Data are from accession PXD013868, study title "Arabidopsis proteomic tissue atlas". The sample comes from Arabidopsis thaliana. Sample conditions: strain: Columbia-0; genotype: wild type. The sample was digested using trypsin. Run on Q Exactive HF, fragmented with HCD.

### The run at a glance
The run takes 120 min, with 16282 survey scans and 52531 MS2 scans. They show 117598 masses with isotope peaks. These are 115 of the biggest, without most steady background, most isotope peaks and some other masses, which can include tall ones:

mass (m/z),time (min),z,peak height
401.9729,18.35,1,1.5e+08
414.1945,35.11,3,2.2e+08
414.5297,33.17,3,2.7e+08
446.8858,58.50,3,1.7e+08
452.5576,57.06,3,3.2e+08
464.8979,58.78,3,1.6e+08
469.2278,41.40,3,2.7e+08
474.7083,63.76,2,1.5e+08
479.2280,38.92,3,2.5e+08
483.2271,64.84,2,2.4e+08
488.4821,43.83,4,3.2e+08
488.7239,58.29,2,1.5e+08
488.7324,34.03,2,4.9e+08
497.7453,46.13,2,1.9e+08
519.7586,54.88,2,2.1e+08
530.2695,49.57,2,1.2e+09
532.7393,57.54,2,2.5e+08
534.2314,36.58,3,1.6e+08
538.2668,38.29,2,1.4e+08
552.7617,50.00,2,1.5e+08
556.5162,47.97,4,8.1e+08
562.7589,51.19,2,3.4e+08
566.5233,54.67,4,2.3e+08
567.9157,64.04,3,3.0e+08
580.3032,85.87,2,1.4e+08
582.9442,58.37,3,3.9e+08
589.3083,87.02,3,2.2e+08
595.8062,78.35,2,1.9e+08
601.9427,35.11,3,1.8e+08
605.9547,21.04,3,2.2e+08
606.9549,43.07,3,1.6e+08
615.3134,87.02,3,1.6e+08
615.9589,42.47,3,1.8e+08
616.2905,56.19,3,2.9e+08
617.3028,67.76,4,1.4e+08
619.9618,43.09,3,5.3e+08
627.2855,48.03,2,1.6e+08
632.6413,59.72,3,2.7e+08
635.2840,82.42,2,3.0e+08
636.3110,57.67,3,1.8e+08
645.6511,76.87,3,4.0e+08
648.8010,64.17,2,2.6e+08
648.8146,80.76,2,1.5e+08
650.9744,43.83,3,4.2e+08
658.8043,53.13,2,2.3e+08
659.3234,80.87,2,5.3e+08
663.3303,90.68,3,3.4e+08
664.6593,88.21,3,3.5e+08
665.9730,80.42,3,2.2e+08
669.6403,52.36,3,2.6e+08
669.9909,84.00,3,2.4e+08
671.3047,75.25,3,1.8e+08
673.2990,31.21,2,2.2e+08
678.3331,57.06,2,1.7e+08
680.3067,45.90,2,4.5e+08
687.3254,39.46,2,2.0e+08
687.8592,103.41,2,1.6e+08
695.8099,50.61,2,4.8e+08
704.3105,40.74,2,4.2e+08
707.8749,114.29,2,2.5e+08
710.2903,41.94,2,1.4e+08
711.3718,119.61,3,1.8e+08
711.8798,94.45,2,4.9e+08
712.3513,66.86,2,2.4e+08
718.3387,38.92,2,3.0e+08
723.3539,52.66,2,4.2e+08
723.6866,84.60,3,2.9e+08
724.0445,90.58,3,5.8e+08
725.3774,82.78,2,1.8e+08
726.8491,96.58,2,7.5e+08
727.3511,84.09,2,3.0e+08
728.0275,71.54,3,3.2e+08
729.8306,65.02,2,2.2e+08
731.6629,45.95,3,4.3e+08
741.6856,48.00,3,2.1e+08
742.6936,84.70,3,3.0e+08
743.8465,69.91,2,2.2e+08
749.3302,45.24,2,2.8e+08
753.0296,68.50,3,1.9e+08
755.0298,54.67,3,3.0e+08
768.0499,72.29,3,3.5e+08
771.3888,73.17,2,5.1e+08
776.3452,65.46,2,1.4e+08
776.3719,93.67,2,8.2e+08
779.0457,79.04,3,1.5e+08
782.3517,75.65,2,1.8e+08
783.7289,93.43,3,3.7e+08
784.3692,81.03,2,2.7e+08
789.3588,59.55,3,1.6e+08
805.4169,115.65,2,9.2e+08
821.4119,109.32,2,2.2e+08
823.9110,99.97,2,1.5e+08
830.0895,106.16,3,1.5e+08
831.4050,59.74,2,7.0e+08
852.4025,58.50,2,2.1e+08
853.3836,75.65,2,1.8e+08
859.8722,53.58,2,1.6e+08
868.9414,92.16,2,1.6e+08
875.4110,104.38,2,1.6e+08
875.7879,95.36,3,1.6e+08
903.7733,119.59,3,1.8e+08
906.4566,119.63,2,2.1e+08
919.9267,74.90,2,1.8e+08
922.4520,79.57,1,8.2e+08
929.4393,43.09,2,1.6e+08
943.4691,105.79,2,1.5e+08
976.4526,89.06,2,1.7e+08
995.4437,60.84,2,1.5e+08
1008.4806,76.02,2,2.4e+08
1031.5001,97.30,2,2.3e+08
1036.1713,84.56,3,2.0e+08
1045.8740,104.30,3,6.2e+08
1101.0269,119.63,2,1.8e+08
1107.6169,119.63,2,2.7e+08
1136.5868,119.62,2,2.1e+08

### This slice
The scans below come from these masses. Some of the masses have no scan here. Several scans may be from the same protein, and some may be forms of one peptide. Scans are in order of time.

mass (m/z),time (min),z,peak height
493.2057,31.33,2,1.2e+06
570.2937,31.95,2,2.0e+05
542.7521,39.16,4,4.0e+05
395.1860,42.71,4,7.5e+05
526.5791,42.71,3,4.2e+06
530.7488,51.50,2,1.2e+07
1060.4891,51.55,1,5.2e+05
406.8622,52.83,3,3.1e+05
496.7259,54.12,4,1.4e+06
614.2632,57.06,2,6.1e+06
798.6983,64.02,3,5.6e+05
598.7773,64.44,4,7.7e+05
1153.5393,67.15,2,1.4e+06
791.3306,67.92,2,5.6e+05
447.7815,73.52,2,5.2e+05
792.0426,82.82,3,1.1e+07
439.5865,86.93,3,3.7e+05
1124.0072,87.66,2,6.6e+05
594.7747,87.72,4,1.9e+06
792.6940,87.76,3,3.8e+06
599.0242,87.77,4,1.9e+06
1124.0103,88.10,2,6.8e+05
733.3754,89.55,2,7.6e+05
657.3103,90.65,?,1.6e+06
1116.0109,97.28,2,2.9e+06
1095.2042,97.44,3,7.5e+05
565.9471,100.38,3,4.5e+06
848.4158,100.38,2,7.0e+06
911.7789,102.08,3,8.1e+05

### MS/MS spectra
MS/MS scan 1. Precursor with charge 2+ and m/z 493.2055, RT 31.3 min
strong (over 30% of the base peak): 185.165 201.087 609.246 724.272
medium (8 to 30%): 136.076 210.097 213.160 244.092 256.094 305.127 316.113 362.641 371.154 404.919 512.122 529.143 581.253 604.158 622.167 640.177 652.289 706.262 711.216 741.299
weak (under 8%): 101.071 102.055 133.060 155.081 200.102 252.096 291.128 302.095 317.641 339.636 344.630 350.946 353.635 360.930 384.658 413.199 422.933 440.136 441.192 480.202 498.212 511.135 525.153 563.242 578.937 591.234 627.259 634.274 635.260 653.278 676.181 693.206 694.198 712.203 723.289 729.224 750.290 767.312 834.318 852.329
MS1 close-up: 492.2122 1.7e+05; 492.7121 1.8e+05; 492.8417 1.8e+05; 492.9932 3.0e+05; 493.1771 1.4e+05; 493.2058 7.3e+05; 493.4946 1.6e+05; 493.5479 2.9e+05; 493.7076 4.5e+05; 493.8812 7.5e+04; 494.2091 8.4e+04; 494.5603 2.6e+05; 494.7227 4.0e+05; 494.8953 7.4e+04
Match: GMYAEGDSR
Reliability: 85%
Alternative assignments: another sequence or form [15%]
Peak identities:
102.06,immonium E
136.08,immonium Y
317.64,y6 2+
563.24,y5
591.23,b6-H2O
609.25,b6
634.27,y6
706.26,b7-H2O
724.27,b7

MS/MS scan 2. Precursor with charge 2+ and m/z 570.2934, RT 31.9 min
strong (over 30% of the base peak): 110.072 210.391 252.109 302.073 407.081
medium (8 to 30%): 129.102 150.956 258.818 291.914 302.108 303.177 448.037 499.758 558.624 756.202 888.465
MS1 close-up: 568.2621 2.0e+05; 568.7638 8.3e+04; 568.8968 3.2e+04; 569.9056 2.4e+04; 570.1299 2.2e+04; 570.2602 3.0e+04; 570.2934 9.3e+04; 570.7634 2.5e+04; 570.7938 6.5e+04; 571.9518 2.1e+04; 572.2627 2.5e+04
Match: HNTLLEEQR
Reliability: 40%
Alternative assignments: another sequence or form [60%]
Peak identities:
110.07,immonium H
252.11,b2
303.18,y2
888.47,y7

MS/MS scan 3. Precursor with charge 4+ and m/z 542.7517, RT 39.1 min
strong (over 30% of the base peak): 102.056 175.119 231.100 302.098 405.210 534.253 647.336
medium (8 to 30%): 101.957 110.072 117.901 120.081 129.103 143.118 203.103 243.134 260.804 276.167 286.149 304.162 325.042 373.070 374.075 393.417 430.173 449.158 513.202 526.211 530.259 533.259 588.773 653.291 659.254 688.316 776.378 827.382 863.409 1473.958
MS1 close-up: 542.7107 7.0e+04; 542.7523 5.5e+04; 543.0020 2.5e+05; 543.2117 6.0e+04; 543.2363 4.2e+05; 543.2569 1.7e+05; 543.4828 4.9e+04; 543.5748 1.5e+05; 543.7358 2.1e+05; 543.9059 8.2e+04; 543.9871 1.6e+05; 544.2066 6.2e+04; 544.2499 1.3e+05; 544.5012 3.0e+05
Match: TESAHAHISNQESELEETR
Reliability: 99%
Peak identities:
102.06,immonium E
110.07,immonium H
175.12,y1
203.10,a2
231.10,b2
243.13,int EL
276.17,y2
405.21,y3
534.25,y4
588.77,b11 2+
647.34,y5
653.29,b12 2+
776.38,y6
863.41,y7

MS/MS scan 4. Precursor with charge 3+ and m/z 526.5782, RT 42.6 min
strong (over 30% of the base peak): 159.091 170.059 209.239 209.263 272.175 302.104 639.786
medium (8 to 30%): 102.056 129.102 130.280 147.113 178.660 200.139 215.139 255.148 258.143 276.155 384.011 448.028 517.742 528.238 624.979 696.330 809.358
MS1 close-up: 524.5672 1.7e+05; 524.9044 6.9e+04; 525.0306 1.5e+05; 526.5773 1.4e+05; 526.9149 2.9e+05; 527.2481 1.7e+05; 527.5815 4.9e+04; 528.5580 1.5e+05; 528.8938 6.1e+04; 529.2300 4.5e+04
Match: WIDESGSFKHDEK
Reliability: 98%
Peak identities:
102.06,immonium E
129.10,y1-H2O
147.11,y1
159.09,immonium W
258.14,y2-H2O
272.18,a2
276.16,y2
517.74,y9 2+
528.24,y4
639.79,y11 2+
696.33,y12 2+

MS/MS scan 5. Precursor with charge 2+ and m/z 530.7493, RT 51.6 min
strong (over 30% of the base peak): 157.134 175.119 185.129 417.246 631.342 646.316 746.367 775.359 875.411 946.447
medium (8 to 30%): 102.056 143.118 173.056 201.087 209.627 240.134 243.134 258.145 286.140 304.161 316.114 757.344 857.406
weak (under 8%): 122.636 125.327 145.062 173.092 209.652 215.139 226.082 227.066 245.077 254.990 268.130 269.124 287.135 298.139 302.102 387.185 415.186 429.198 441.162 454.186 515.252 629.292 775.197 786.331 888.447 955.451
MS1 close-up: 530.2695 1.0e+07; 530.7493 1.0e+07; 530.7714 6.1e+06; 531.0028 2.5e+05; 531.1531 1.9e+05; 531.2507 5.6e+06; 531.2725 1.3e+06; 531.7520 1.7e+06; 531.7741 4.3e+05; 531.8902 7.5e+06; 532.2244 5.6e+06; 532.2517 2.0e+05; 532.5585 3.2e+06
Match: DGLENDLER
Reliability: 99%
Peak identities:
102.06,immonium E
145.06,a2
173.06,b2
175.12,y1
215.14,int LE-CO
243.13,int LE
258.15,a3
268.13,b3-H2O
286.14,b3
287.14,y2-NH3
304.16,y2
387.19,a4
415.19,b4
417.25,y3
629.29,y5-NH3
646.32,y5
757.34,b7
775.36,y6
888.45,y7

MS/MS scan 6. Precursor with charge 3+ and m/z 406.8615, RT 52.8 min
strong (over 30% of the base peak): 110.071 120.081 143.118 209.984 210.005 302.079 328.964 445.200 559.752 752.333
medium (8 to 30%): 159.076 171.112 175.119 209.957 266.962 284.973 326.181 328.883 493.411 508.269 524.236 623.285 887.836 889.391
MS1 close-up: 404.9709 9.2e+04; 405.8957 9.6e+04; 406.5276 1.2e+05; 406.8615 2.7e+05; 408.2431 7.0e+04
Match: VASAHEDFWR as its M+1 isotope
Reliability: 99%
Peak identities:
110.07,immonium H
120.08,immonium F
143.12,a2
159.08,int AS
171.11,b2
175.12,y1
445.20,y6 2+
508.27,y3
524.24,y8 2+
559.75,y9 2+
623.29,y4
752.33,y5
889.39,y6

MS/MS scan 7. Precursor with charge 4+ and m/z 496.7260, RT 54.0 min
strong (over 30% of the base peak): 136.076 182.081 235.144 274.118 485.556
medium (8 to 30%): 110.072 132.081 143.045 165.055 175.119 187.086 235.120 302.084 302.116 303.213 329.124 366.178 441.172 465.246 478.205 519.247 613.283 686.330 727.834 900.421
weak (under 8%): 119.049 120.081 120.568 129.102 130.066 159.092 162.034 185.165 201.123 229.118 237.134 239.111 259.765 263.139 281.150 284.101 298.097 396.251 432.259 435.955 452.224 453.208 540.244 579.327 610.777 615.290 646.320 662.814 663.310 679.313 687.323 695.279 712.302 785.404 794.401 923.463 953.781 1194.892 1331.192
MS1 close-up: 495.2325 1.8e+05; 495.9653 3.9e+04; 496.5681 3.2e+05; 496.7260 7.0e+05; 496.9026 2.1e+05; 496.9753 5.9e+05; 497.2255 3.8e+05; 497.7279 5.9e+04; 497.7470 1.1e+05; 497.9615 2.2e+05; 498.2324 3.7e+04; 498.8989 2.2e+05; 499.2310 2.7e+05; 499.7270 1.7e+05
Match: DWLDPHC[Carbamidomethyl]HESQFEKR
Reliability: 99%
Peak identities:
110.07,immonium H
120.08,immonium F
159.09,immonium W
175.12,y1
274.12,a2
284.10,b2-H2O
302.12,b2
303.21,y2
432.26,y3
453.21,y10 3+
485.56,y11 3+
579.33,y4
610.78,y9 2+
679.31,y10 2+
727.83,y11 2+
794.40,y6
923.46,y7

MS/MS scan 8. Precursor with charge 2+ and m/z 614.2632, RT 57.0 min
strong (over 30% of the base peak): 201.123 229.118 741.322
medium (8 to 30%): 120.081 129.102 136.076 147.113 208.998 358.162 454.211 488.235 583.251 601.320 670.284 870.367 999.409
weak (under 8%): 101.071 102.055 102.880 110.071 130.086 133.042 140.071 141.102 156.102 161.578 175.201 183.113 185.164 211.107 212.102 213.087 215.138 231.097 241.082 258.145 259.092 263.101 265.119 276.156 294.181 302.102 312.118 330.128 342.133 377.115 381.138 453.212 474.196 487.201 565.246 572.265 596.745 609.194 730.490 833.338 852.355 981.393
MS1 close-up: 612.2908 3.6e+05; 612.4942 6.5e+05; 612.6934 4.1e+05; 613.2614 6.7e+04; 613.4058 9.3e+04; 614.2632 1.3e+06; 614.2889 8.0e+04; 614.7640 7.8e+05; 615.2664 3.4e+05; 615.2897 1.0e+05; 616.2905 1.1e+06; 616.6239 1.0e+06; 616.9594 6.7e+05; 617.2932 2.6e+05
Match: DLEEASEC[Carbamidomethyl]FK
Reliability: 99%
Peak identities:
102.06,immonium E
120.08,immonium F
129.10,y1-H2O
130.09,y1-NH3
133.04,immonium C(cam)
147.11,y1
201.12,a2
211.11,b2-H2O
229.12,b2
231.10,int EE-CO
241.08,int EE-H2O
259.09,int EE
294.18,y2
312.12,int EEA-H2O
330.13,int EEA
358.16,b3
377.12,int SEC[Carbamidomethyl]
454.21,y3
487.20,b4
565.25,y4-H2O
583.25,y4
670.28,y5
741.32,y6
852.36,y7-H2O
870.37,y7
981.39,y8-H2O
999.41,y8

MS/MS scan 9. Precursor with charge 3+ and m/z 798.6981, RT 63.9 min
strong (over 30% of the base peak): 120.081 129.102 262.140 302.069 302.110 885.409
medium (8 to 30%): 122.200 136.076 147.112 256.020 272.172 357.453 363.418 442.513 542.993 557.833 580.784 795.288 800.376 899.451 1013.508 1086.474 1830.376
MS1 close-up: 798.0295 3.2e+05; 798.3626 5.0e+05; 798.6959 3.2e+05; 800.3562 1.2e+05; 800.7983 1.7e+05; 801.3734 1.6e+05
Match: KDEANELVNFM[Oxidation]EASGNHLDDK as its M+2 isotope
Reliability: 90%
Peak identities:
120.08,immonium F
129.10,y1-H2O
147.11,y1
262.14,y2
580.78,b10 2+
800.38,b7
885.41,y8
899.45,b8
1013.51,b9

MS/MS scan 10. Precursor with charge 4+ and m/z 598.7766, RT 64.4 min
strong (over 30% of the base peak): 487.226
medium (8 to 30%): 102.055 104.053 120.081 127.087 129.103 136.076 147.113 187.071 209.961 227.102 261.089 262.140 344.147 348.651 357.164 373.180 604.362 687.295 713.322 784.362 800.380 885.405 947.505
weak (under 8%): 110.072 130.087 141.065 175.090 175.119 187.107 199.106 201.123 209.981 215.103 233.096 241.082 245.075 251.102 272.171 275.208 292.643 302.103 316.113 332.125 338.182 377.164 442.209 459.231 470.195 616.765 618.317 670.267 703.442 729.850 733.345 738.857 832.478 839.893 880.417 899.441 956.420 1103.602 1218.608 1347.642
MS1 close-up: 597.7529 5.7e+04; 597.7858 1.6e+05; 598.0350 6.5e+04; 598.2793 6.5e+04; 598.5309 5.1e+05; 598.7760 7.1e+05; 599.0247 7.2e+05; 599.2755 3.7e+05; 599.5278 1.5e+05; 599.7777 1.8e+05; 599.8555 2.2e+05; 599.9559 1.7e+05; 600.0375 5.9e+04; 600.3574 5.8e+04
Match: KDEANELVNFM[Oxidation]EASGNHLDDK
Reliability: 90%
Peak identities:
102.06,immonium E
104.05,immonium M
110.07,immonium H
120.08,immonium F
129.10,y1-H2O
130.09,y1-NH3
147.11,y1
227.10,b2-NH3
262.14,y2
316.11,int DEA
344.15,b6 2+
377.16,y3
616.77,y11 2+
670.27,b6-NH3
687.30,b6
800.38,b7
885.41,y8
899.44,b8

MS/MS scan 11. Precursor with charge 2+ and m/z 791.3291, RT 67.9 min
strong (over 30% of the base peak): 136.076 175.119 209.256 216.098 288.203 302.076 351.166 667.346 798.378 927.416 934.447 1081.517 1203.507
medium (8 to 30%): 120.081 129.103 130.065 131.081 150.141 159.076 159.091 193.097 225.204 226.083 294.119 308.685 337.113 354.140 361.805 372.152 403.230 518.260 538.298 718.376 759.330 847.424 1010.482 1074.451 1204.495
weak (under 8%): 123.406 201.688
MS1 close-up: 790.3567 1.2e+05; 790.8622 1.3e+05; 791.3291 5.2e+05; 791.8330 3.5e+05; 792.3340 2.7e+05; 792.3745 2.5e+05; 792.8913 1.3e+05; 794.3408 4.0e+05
Match: SAGYEM[Oxidation]EMETYVR
Reliability: 99%
Peak identities:
131.08,a2
136.08,immonium Y
159.08,b2
175.12,y1
216.10,b3
538.30,y4
667.35,y5
759.33,prec-CH4SO 2+
798.38,y6
927.42,y7
1074.45,y8
1203.51,y9
Another precursor seems to contribute: ENQQFSESIDDLR [z=2] - y2 288.20, b3 372.15, y3 403.23, y4 518.26, y6 718.38, y8 934.45, y9 1081.52

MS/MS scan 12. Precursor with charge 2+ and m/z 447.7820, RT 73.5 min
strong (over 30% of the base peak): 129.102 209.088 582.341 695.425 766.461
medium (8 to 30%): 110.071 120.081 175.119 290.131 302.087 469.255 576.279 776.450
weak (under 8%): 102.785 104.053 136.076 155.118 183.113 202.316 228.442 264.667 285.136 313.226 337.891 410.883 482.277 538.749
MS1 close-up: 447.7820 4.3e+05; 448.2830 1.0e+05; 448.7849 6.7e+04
Match: KALLFFR
Reliability: 99%
Peak identities:
120.08,immonium F
175.12,y1
183.11,b2-NH3
313.23,b3
469.26,y3
582.34,y4
695.43,y5
766.46,y6

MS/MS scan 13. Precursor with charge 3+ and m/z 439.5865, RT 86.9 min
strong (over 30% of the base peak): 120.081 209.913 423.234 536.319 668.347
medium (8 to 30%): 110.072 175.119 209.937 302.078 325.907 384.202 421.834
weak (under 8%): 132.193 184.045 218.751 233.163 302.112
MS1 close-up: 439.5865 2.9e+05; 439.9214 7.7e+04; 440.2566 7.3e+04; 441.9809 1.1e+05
Match: FVHLNGILFTR
Reliability: 99%
Peak identities:
110.07,immonium H
120.08,immonium F
175.12,y1
384.20,b3
423.23,y3
536.32,y4
668.35,b6

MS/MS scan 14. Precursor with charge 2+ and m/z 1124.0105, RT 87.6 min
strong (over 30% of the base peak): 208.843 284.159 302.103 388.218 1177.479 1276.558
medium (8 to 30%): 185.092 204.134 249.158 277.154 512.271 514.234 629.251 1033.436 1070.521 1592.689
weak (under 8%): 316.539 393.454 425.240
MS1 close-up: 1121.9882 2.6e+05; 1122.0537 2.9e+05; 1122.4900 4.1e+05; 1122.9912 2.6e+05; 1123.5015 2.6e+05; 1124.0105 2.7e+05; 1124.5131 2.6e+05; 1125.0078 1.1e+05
Match: SPVLDGSESVVGSFEQDYM[Oxidation]GK
Reliability: 90%
Peak identities:
185.09,b2
204.13,y2
284.16,b3
425.24,int PVLD
512.27,b5
514.23,y4
629.25,y5
1033.44,y8
1070.52,b11
1177.48,y10
1276.56,y11

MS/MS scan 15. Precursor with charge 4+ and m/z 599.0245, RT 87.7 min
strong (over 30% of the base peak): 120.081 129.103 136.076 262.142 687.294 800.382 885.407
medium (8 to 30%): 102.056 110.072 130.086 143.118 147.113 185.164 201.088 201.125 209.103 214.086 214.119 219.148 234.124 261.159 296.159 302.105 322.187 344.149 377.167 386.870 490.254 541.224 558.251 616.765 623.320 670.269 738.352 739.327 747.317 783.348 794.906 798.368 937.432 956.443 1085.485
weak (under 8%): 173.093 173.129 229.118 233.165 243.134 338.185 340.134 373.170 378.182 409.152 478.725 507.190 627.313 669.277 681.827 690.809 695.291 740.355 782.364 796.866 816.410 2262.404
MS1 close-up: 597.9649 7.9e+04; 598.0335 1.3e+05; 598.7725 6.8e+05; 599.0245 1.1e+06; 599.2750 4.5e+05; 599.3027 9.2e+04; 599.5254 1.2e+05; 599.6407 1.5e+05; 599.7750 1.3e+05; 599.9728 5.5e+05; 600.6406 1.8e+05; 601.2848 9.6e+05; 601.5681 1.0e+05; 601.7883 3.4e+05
Match: KDEANELVNFM[Oxidation]EASGNHLDDK as its M+1 isotope
Reliability: 99%
Peak identities:
102.06,immonium E
110.07,immonium H
120.08,immonium F
129.10,y1-H2O
130.09,y1-NH3
147.11,y1
173.09,int EA-CO
201.09,int EA
201.13,int LD-CO
214.12,int VN
229.12,int LD
243.13,int EL
262.14,y2
344.15,b6 2+
373.17,b3
377.17,y3
409.15,int NFM[Oxidation]
478.73,y9 2+
490.25,y4
541.22,b5-NH3
558.25,b5
616.77,y11 2+
627.31,y5
669.28,b6-H2O
670.27,b6-NH3
687.29,b6
747.32,y13 2+
782.36,b7-H2O
783.35,b7-NH3
796.87,y14 2+
798.37,y7
800.38,b7
885.41,y8
956.44,y9
1085.49,y10

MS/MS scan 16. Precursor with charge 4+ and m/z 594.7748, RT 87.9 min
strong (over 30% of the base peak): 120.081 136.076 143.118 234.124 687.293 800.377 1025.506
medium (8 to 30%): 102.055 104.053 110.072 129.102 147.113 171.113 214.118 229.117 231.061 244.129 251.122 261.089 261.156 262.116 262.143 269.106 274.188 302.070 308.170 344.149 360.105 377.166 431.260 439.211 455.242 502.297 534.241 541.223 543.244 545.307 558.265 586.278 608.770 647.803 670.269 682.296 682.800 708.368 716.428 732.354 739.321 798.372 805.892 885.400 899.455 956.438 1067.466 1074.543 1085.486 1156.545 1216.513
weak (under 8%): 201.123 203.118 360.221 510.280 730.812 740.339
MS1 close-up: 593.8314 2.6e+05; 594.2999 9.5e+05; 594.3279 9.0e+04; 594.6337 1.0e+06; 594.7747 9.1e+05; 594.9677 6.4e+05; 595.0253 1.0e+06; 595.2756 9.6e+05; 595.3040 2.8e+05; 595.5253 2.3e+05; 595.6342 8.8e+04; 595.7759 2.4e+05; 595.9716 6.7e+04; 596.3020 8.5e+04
Against scan 10, the neutral mass is about 16.01 Da lighter. Shared peaks include scan 10's b6, b6 2+, b7, b8, y1, y2, y3 and y8. Shifted by that mass, divided by the ion's charge: scan 10's y11 2+ to 608.77.
Match: KDEANELVNFMEASGNHLDDK
Reliability: 99%
Peak identities:
102.06,immonium E
104.05,immonium M
110.07,immonium H
120.08,immonium F
129.10,y1-H2O
147.11,y1
201.12,int LD-CO
214.12,int VN
229.12,int LD
231.06,int DD
234.12,int NF-CO
244.13,b2
261.09,int ME
262.12,int NF
262.14,y2
344.15,b6 2+
377.17,y3
534.24,y10-H2O 2+
541.22,b5-NH3
543.24,y10 2+
608.77,y11 2+
670.27,b6-NH3
682.30,y12 2+
682.80,y12 2+ isotope
687.29,b6
730.81,y13-NH3 2+
739.32,y13 2+
798.37,y7
800.38,b7
885.40,y8
899.46,b8
956.44,y9
1067.47,y10-H2O
1085.49,y10
1216.51,y11

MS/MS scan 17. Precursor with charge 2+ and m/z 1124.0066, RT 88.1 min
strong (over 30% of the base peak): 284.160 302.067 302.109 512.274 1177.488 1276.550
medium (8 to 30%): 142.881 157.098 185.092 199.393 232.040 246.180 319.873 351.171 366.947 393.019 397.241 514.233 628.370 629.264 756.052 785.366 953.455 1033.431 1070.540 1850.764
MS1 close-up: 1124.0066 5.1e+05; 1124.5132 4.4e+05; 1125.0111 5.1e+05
The same precursor as scan 14. The peaks in common include that scan's b3, b5, b11, y4, y5, y8, y10 and y11.
Match: SPVLDGSESVVGSFEQDYM[Oxidation]GK
Reliability: 99%
Peak identities:
157.10,a2
185.09,b2
284.16,b3
351.17,y3
397.24,b4
512.27,b5
514.23,y4
629.26,y5
785.37,b8
953.46,b10-H2O
1033.43,y8
1070.54,b11
1177.49,y10
1276.55,y11
1850.76,y17

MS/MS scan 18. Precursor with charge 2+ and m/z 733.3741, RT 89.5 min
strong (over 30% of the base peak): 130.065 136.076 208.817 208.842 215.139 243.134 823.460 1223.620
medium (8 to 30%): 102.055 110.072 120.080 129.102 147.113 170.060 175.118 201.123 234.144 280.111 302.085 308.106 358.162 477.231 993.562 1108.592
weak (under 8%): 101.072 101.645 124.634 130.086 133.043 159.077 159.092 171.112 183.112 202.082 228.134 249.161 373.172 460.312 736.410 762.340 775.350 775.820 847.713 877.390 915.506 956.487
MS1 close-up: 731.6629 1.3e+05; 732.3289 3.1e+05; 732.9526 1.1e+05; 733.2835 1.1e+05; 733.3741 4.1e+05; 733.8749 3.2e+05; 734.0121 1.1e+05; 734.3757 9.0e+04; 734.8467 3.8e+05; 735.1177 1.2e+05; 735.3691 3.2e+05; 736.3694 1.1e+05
Match: LEDN[Deamidated]GISFELISK
Reliability: 99%
Peak identities:
102.06,immonium E
120.08,immonium F
129.10,y1-H2O
130.09,y1-NH3
147.11,y1
171.11,int GI
183.11,int IS-H2O
201.12,int IS
215.14,a2
234.14,y2
243.13,b2
358.16,b3
373.17,int N[Deamidated]GIS
460.31,y4
477.23,int ISFE
823.46,y7
877.39,b8
993.56,y9
1108.59,y10
1223.62,y11

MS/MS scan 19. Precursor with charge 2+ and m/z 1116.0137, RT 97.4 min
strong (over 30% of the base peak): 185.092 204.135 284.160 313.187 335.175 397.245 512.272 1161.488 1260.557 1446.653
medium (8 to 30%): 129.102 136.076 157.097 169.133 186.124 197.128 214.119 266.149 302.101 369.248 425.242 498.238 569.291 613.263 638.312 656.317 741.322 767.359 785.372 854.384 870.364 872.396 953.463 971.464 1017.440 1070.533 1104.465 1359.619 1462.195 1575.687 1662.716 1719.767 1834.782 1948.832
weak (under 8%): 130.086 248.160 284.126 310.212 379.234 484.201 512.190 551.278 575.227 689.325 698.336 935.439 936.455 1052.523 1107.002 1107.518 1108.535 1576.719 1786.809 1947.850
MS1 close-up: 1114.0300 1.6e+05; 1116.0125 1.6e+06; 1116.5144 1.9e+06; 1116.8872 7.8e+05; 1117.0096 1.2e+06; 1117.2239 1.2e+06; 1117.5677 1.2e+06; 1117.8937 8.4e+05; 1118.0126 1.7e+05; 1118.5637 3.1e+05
Compared with scan 17, the neutral mass is about 15.99 Da lighter. Shared peaks include that scan's b2, b3, b4, b5, b8 and b11. Moved by the same mass: scan 17's y4 to 498.24, y8 to 1017.44, y10 to 1161.49, y11 to 1260.56, y17 to 1834.78.
Match: SPVLDGSESVVGSFEQDYMGK
Reliability: 99%
Peak identities:
129.10,y1-H2O
130.09,y1-NH3
136.08,immonium Y
157.10,a2
169.13,int PV-CO
185.09,b2
186.12,y2-H2O
197.13,int PV
204.14,y2
266.15,b3-H2O
284.16,b3
310.21,int PVL
335.18,y3
369.25,a4
379.23,b4-H2O
397.25,b4
425.24,int PVLD
498.24,y4
512.27,b5
551.28,b6-H2O
569.29,b6
613.26,y5
638.31,b7-H2O
656.32,b7
741.32,y6
767.36,b8-H2O
785.37,b8
854.38,b9-H2O
870.36,y7
872.40,b9
953.46,b10-H2O
971.46,b10
1017.44,y8
1052.52,b11-H2O
1070.53,b11
1104.47,y9
1107.00,prec-H2O 2+
1161.49,y10
1260.56,y11
1359.62,y12
1446.65,y13
1575.69,y14
1662.72,y15
1719.77,y16
1834.78,y17
1947.85,y18

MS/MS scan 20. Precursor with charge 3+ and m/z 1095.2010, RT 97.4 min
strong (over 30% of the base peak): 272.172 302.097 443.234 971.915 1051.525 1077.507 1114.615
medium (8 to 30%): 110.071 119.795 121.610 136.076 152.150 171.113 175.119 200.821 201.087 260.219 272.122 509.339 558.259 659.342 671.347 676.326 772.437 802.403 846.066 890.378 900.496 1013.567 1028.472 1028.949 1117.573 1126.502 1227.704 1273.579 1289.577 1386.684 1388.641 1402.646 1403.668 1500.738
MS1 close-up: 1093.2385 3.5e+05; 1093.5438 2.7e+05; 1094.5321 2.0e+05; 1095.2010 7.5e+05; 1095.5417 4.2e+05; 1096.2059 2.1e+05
Match: DM[Oxidation]LSHSHIGDQAQDLDYLITLQLQQQQK as its M+1 isotope
Reliability: 85%
Alternative assignments: another sequence or form [15%]
Peak identities:
110.07,immonium H
136.08,immonium Y
659.34,y5
772.44,y6
890.38,b16 2+
900.50,y7
971.92,b17 2+
1013.57,y8
1028.47,b18 2+
1114.62,y9
1126.50,b20-H2O 2+
1227.70,y10

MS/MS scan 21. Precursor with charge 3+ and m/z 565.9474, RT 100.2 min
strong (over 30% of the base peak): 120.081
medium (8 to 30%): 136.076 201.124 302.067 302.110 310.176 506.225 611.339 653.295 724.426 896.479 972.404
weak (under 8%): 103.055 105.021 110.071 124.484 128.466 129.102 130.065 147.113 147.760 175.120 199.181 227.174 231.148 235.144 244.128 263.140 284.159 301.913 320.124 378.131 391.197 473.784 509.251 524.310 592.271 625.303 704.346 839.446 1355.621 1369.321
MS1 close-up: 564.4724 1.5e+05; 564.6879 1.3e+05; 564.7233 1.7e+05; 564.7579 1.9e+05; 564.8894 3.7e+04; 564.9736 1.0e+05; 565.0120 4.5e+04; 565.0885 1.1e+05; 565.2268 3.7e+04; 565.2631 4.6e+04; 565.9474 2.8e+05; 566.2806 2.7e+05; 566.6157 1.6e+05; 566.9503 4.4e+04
Match: KDDFFFGDISTLYK
Reliability: 99%
Peak identities:
120.08,immonium F
129.10,y1-H2O
136.08,immonium Y
147.11,y1
201.12,int IS
244.13,b2
310.18,y2
320.12,int FGD
378.13,int DDF
506.23,b4
524.31,y4
611.34,y5
653.30,b5
724.43,y6
839.45,y7
896.48,y8
972.40,b8

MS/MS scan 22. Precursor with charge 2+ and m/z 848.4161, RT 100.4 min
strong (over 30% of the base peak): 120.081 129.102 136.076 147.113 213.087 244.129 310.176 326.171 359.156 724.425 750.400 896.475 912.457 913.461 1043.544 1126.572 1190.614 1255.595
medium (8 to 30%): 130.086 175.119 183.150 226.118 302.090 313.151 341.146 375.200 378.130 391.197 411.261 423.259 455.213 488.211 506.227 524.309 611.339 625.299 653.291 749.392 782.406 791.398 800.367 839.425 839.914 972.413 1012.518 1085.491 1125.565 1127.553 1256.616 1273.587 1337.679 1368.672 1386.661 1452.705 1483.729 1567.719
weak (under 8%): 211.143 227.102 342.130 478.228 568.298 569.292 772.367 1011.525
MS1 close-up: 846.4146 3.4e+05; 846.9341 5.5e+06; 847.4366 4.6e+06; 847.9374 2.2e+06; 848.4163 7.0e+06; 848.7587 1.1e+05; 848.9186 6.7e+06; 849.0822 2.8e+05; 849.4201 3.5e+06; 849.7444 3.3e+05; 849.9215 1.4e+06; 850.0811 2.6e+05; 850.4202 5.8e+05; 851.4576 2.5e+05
The same neutral mass as scan 21, at another charge and at about the same time. Shared peaks include that scan's b5, b8, y1, y2, y4, y5, y6 and y8.
Match: KDDFFFGDISTLYK
Reliability: 99%
Peak identities:
120.08,immonium F
129.10,y1-H2O
130.09,y1-NH3
136.08,immonium Y
147.11,y1
226.12,b2-H2O
227.10,b2-NH3
244.13,b2
310.18,y2
341.15,b3-H2O
342.13,b3-NH3
359.16,b3
378.13,int DDF
423.26,y3
478.23,a4
488.21,b4-H2O
506.23,b4
524.31,y4
611.34,y5
625.30,a5
653.29,b5
724.43,y6
772.37,a6
800.37,b6
839.43,prec-H2O 2+
839.91,prec-NH3 2+
896.48,y8
972.41,b8
1043.54,y9
1085.49,b9
1190.61,y10
1273.59,b11
1337.68,y11
1386.66,b12
1452.71,y12
1567.72,y13
Another precursor seems to contribute: LPDLENVYGGFIAER [z=2] - y1 175.12, b2 211.14, b3 326.17, y3 375.20, b5 568.30, y7 749.39, y8 912.46, y9 1011.53, y10 1125.57

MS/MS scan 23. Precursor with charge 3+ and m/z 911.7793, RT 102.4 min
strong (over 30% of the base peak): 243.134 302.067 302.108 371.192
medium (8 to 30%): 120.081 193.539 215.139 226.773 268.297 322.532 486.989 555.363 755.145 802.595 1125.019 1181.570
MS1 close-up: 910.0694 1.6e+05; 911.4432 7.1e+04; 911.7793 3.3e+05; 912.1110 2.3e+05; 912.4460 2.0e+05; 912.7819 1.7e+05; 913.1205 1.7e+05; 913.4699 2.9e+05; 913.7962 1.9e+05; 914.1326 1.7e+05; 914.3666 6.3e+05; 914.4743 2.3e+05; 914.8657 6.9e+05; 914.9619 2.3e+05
Match: IEQIC[Carbamidomethyl]LDGC[Carbamidomethyl]DHLETAFFQPVALR as its M+1 isotope
Reliability: 60%
Alternative assignments: another sequence or form [40%]
Peak identities:
120.08,immonium F
215.14,a2
243.13,b2
371.19,b3
555.36,y5
1125.02,y19 2+
1181.57,y20 2+

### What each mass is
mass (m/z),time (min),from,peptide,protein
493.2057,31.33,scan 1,GMYAEGDSR,SMG7
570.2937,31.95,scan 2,HNTLLEEQR (only a guess),"GYF domain-containing protein (F4I983), if the peptide is right"
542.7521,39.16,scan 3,TESAHAHISNQESELEETR,GYF domain-containing protein (F4I983)
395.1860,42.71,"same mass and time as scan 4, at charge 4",WIDESGSFKHDEK,At3g02490
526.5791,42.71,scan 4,WIDESGSFKHDEK,At3g02490
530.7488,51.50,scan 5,DGLENDLER,At3g02490
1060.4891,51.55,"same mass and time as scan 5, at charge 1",DGLENDLER,At3g02490
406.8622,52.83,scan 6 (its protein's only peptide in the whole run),VASAHEDFWR as its M+1 isotope,FBL15 (rests on one peptide)
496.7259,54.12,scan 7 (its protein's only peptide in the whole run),DWLDPHC[Carbamidomethyl]HESQFEKR,hypothetical protein (A0A654GBI3) (rests on one peptide)
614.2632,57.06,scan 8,DLEEASEC[Carbamidomethyl]FK,At3g02490
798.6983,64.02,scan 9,KDEANELVNFM[Oxidation]EASGNHLDDK as its M+2 isotope,At3g02490
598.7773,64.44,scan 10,KDEANELVNFM[Oxidation]EASGNHLDDK,At3g02490
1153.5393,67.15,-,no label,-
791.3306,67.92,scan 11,SAGYEM[Oxidation]EMETYVR,At3g02490
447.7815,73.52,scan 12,KALLFFR,At3g02490 (or a close relative)
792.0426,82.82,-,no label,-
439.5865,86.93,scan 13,FVHLNGILFTR,SMG7
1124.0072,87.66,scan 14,SPVLDGSESVVGSFEQDYM[Oxidation]GK,GYF domain-containing protein (F4I983)
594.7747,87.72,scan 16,KDEANELVNFMEASGNHLDDK,At3g02490
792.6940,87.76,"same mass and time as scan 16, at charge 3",KDEANELVNFMEASGNHLDDK,At3g02490
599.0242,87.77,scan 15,KDEANELVNFM[Oxidation]EASGNHLDDK as its M+1 isotope,At3g02490
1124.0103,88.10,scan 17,SPVLDGSESVVGSFEQDYM[Oxidation]GK,GYF domain-containing protein (F4I983)
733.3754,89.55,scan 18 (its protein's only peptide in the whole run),LEDN[Deamidated]GISFELISK,At5g39410 (rests on one peptide)
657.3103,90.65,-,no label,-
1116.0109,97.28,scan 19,SPVLDGSESVVGSFEQDYMGK,GYF domain-containing protein (F4I983)
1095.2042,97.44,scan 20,DM[Oxidation]LSHSHIGDQAQDLDYLITLQLQQQQK as its M+1 isotope,GYF domain-containing protein (F4I983)
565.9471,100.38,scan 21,KDDFFFGDISTLYK,VDAC4
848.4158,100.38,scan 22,KDDFFFGDISTLYK,VDAC4
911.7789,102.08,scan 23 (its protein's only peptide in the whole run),IEQIC[Carbamidomethyl]LDGC[Carbamidomethyl]DHLETAFFQPVALR as its M+1 isotope (uncertain),"FBL15, if the peptide is right (rests on one peptide)"

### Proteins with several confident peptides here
- Scans 1 and 13: 2 peptides of Nonsense-mediated mRNA decay factor SMG7 (SMG7, A9QM73). These scans cover residues 188-196 and 324-334 of its 1059 residues.
- Scans 3, 14, 17, 19 and 20: 3 peptides of GYF domain-containing protein (At1g24300, F4I983). These scans cover residues 437-457, 535-553 and 767-794 of its 1495 residues. Scan 2 may belong here too.
- Scans 4, 5, 8, 9, 10, 11, 12, 15 and 16: 6 peptides of Pentatricopeptide repeat-containing protein At3g02490, mitochondrial (At3g02490, Q9M891). These scans cover residues 192-200, 263-282, 309-321, 441-461 and 475-484 of its 665 residues. 1 of the peptides could also come from a close relative.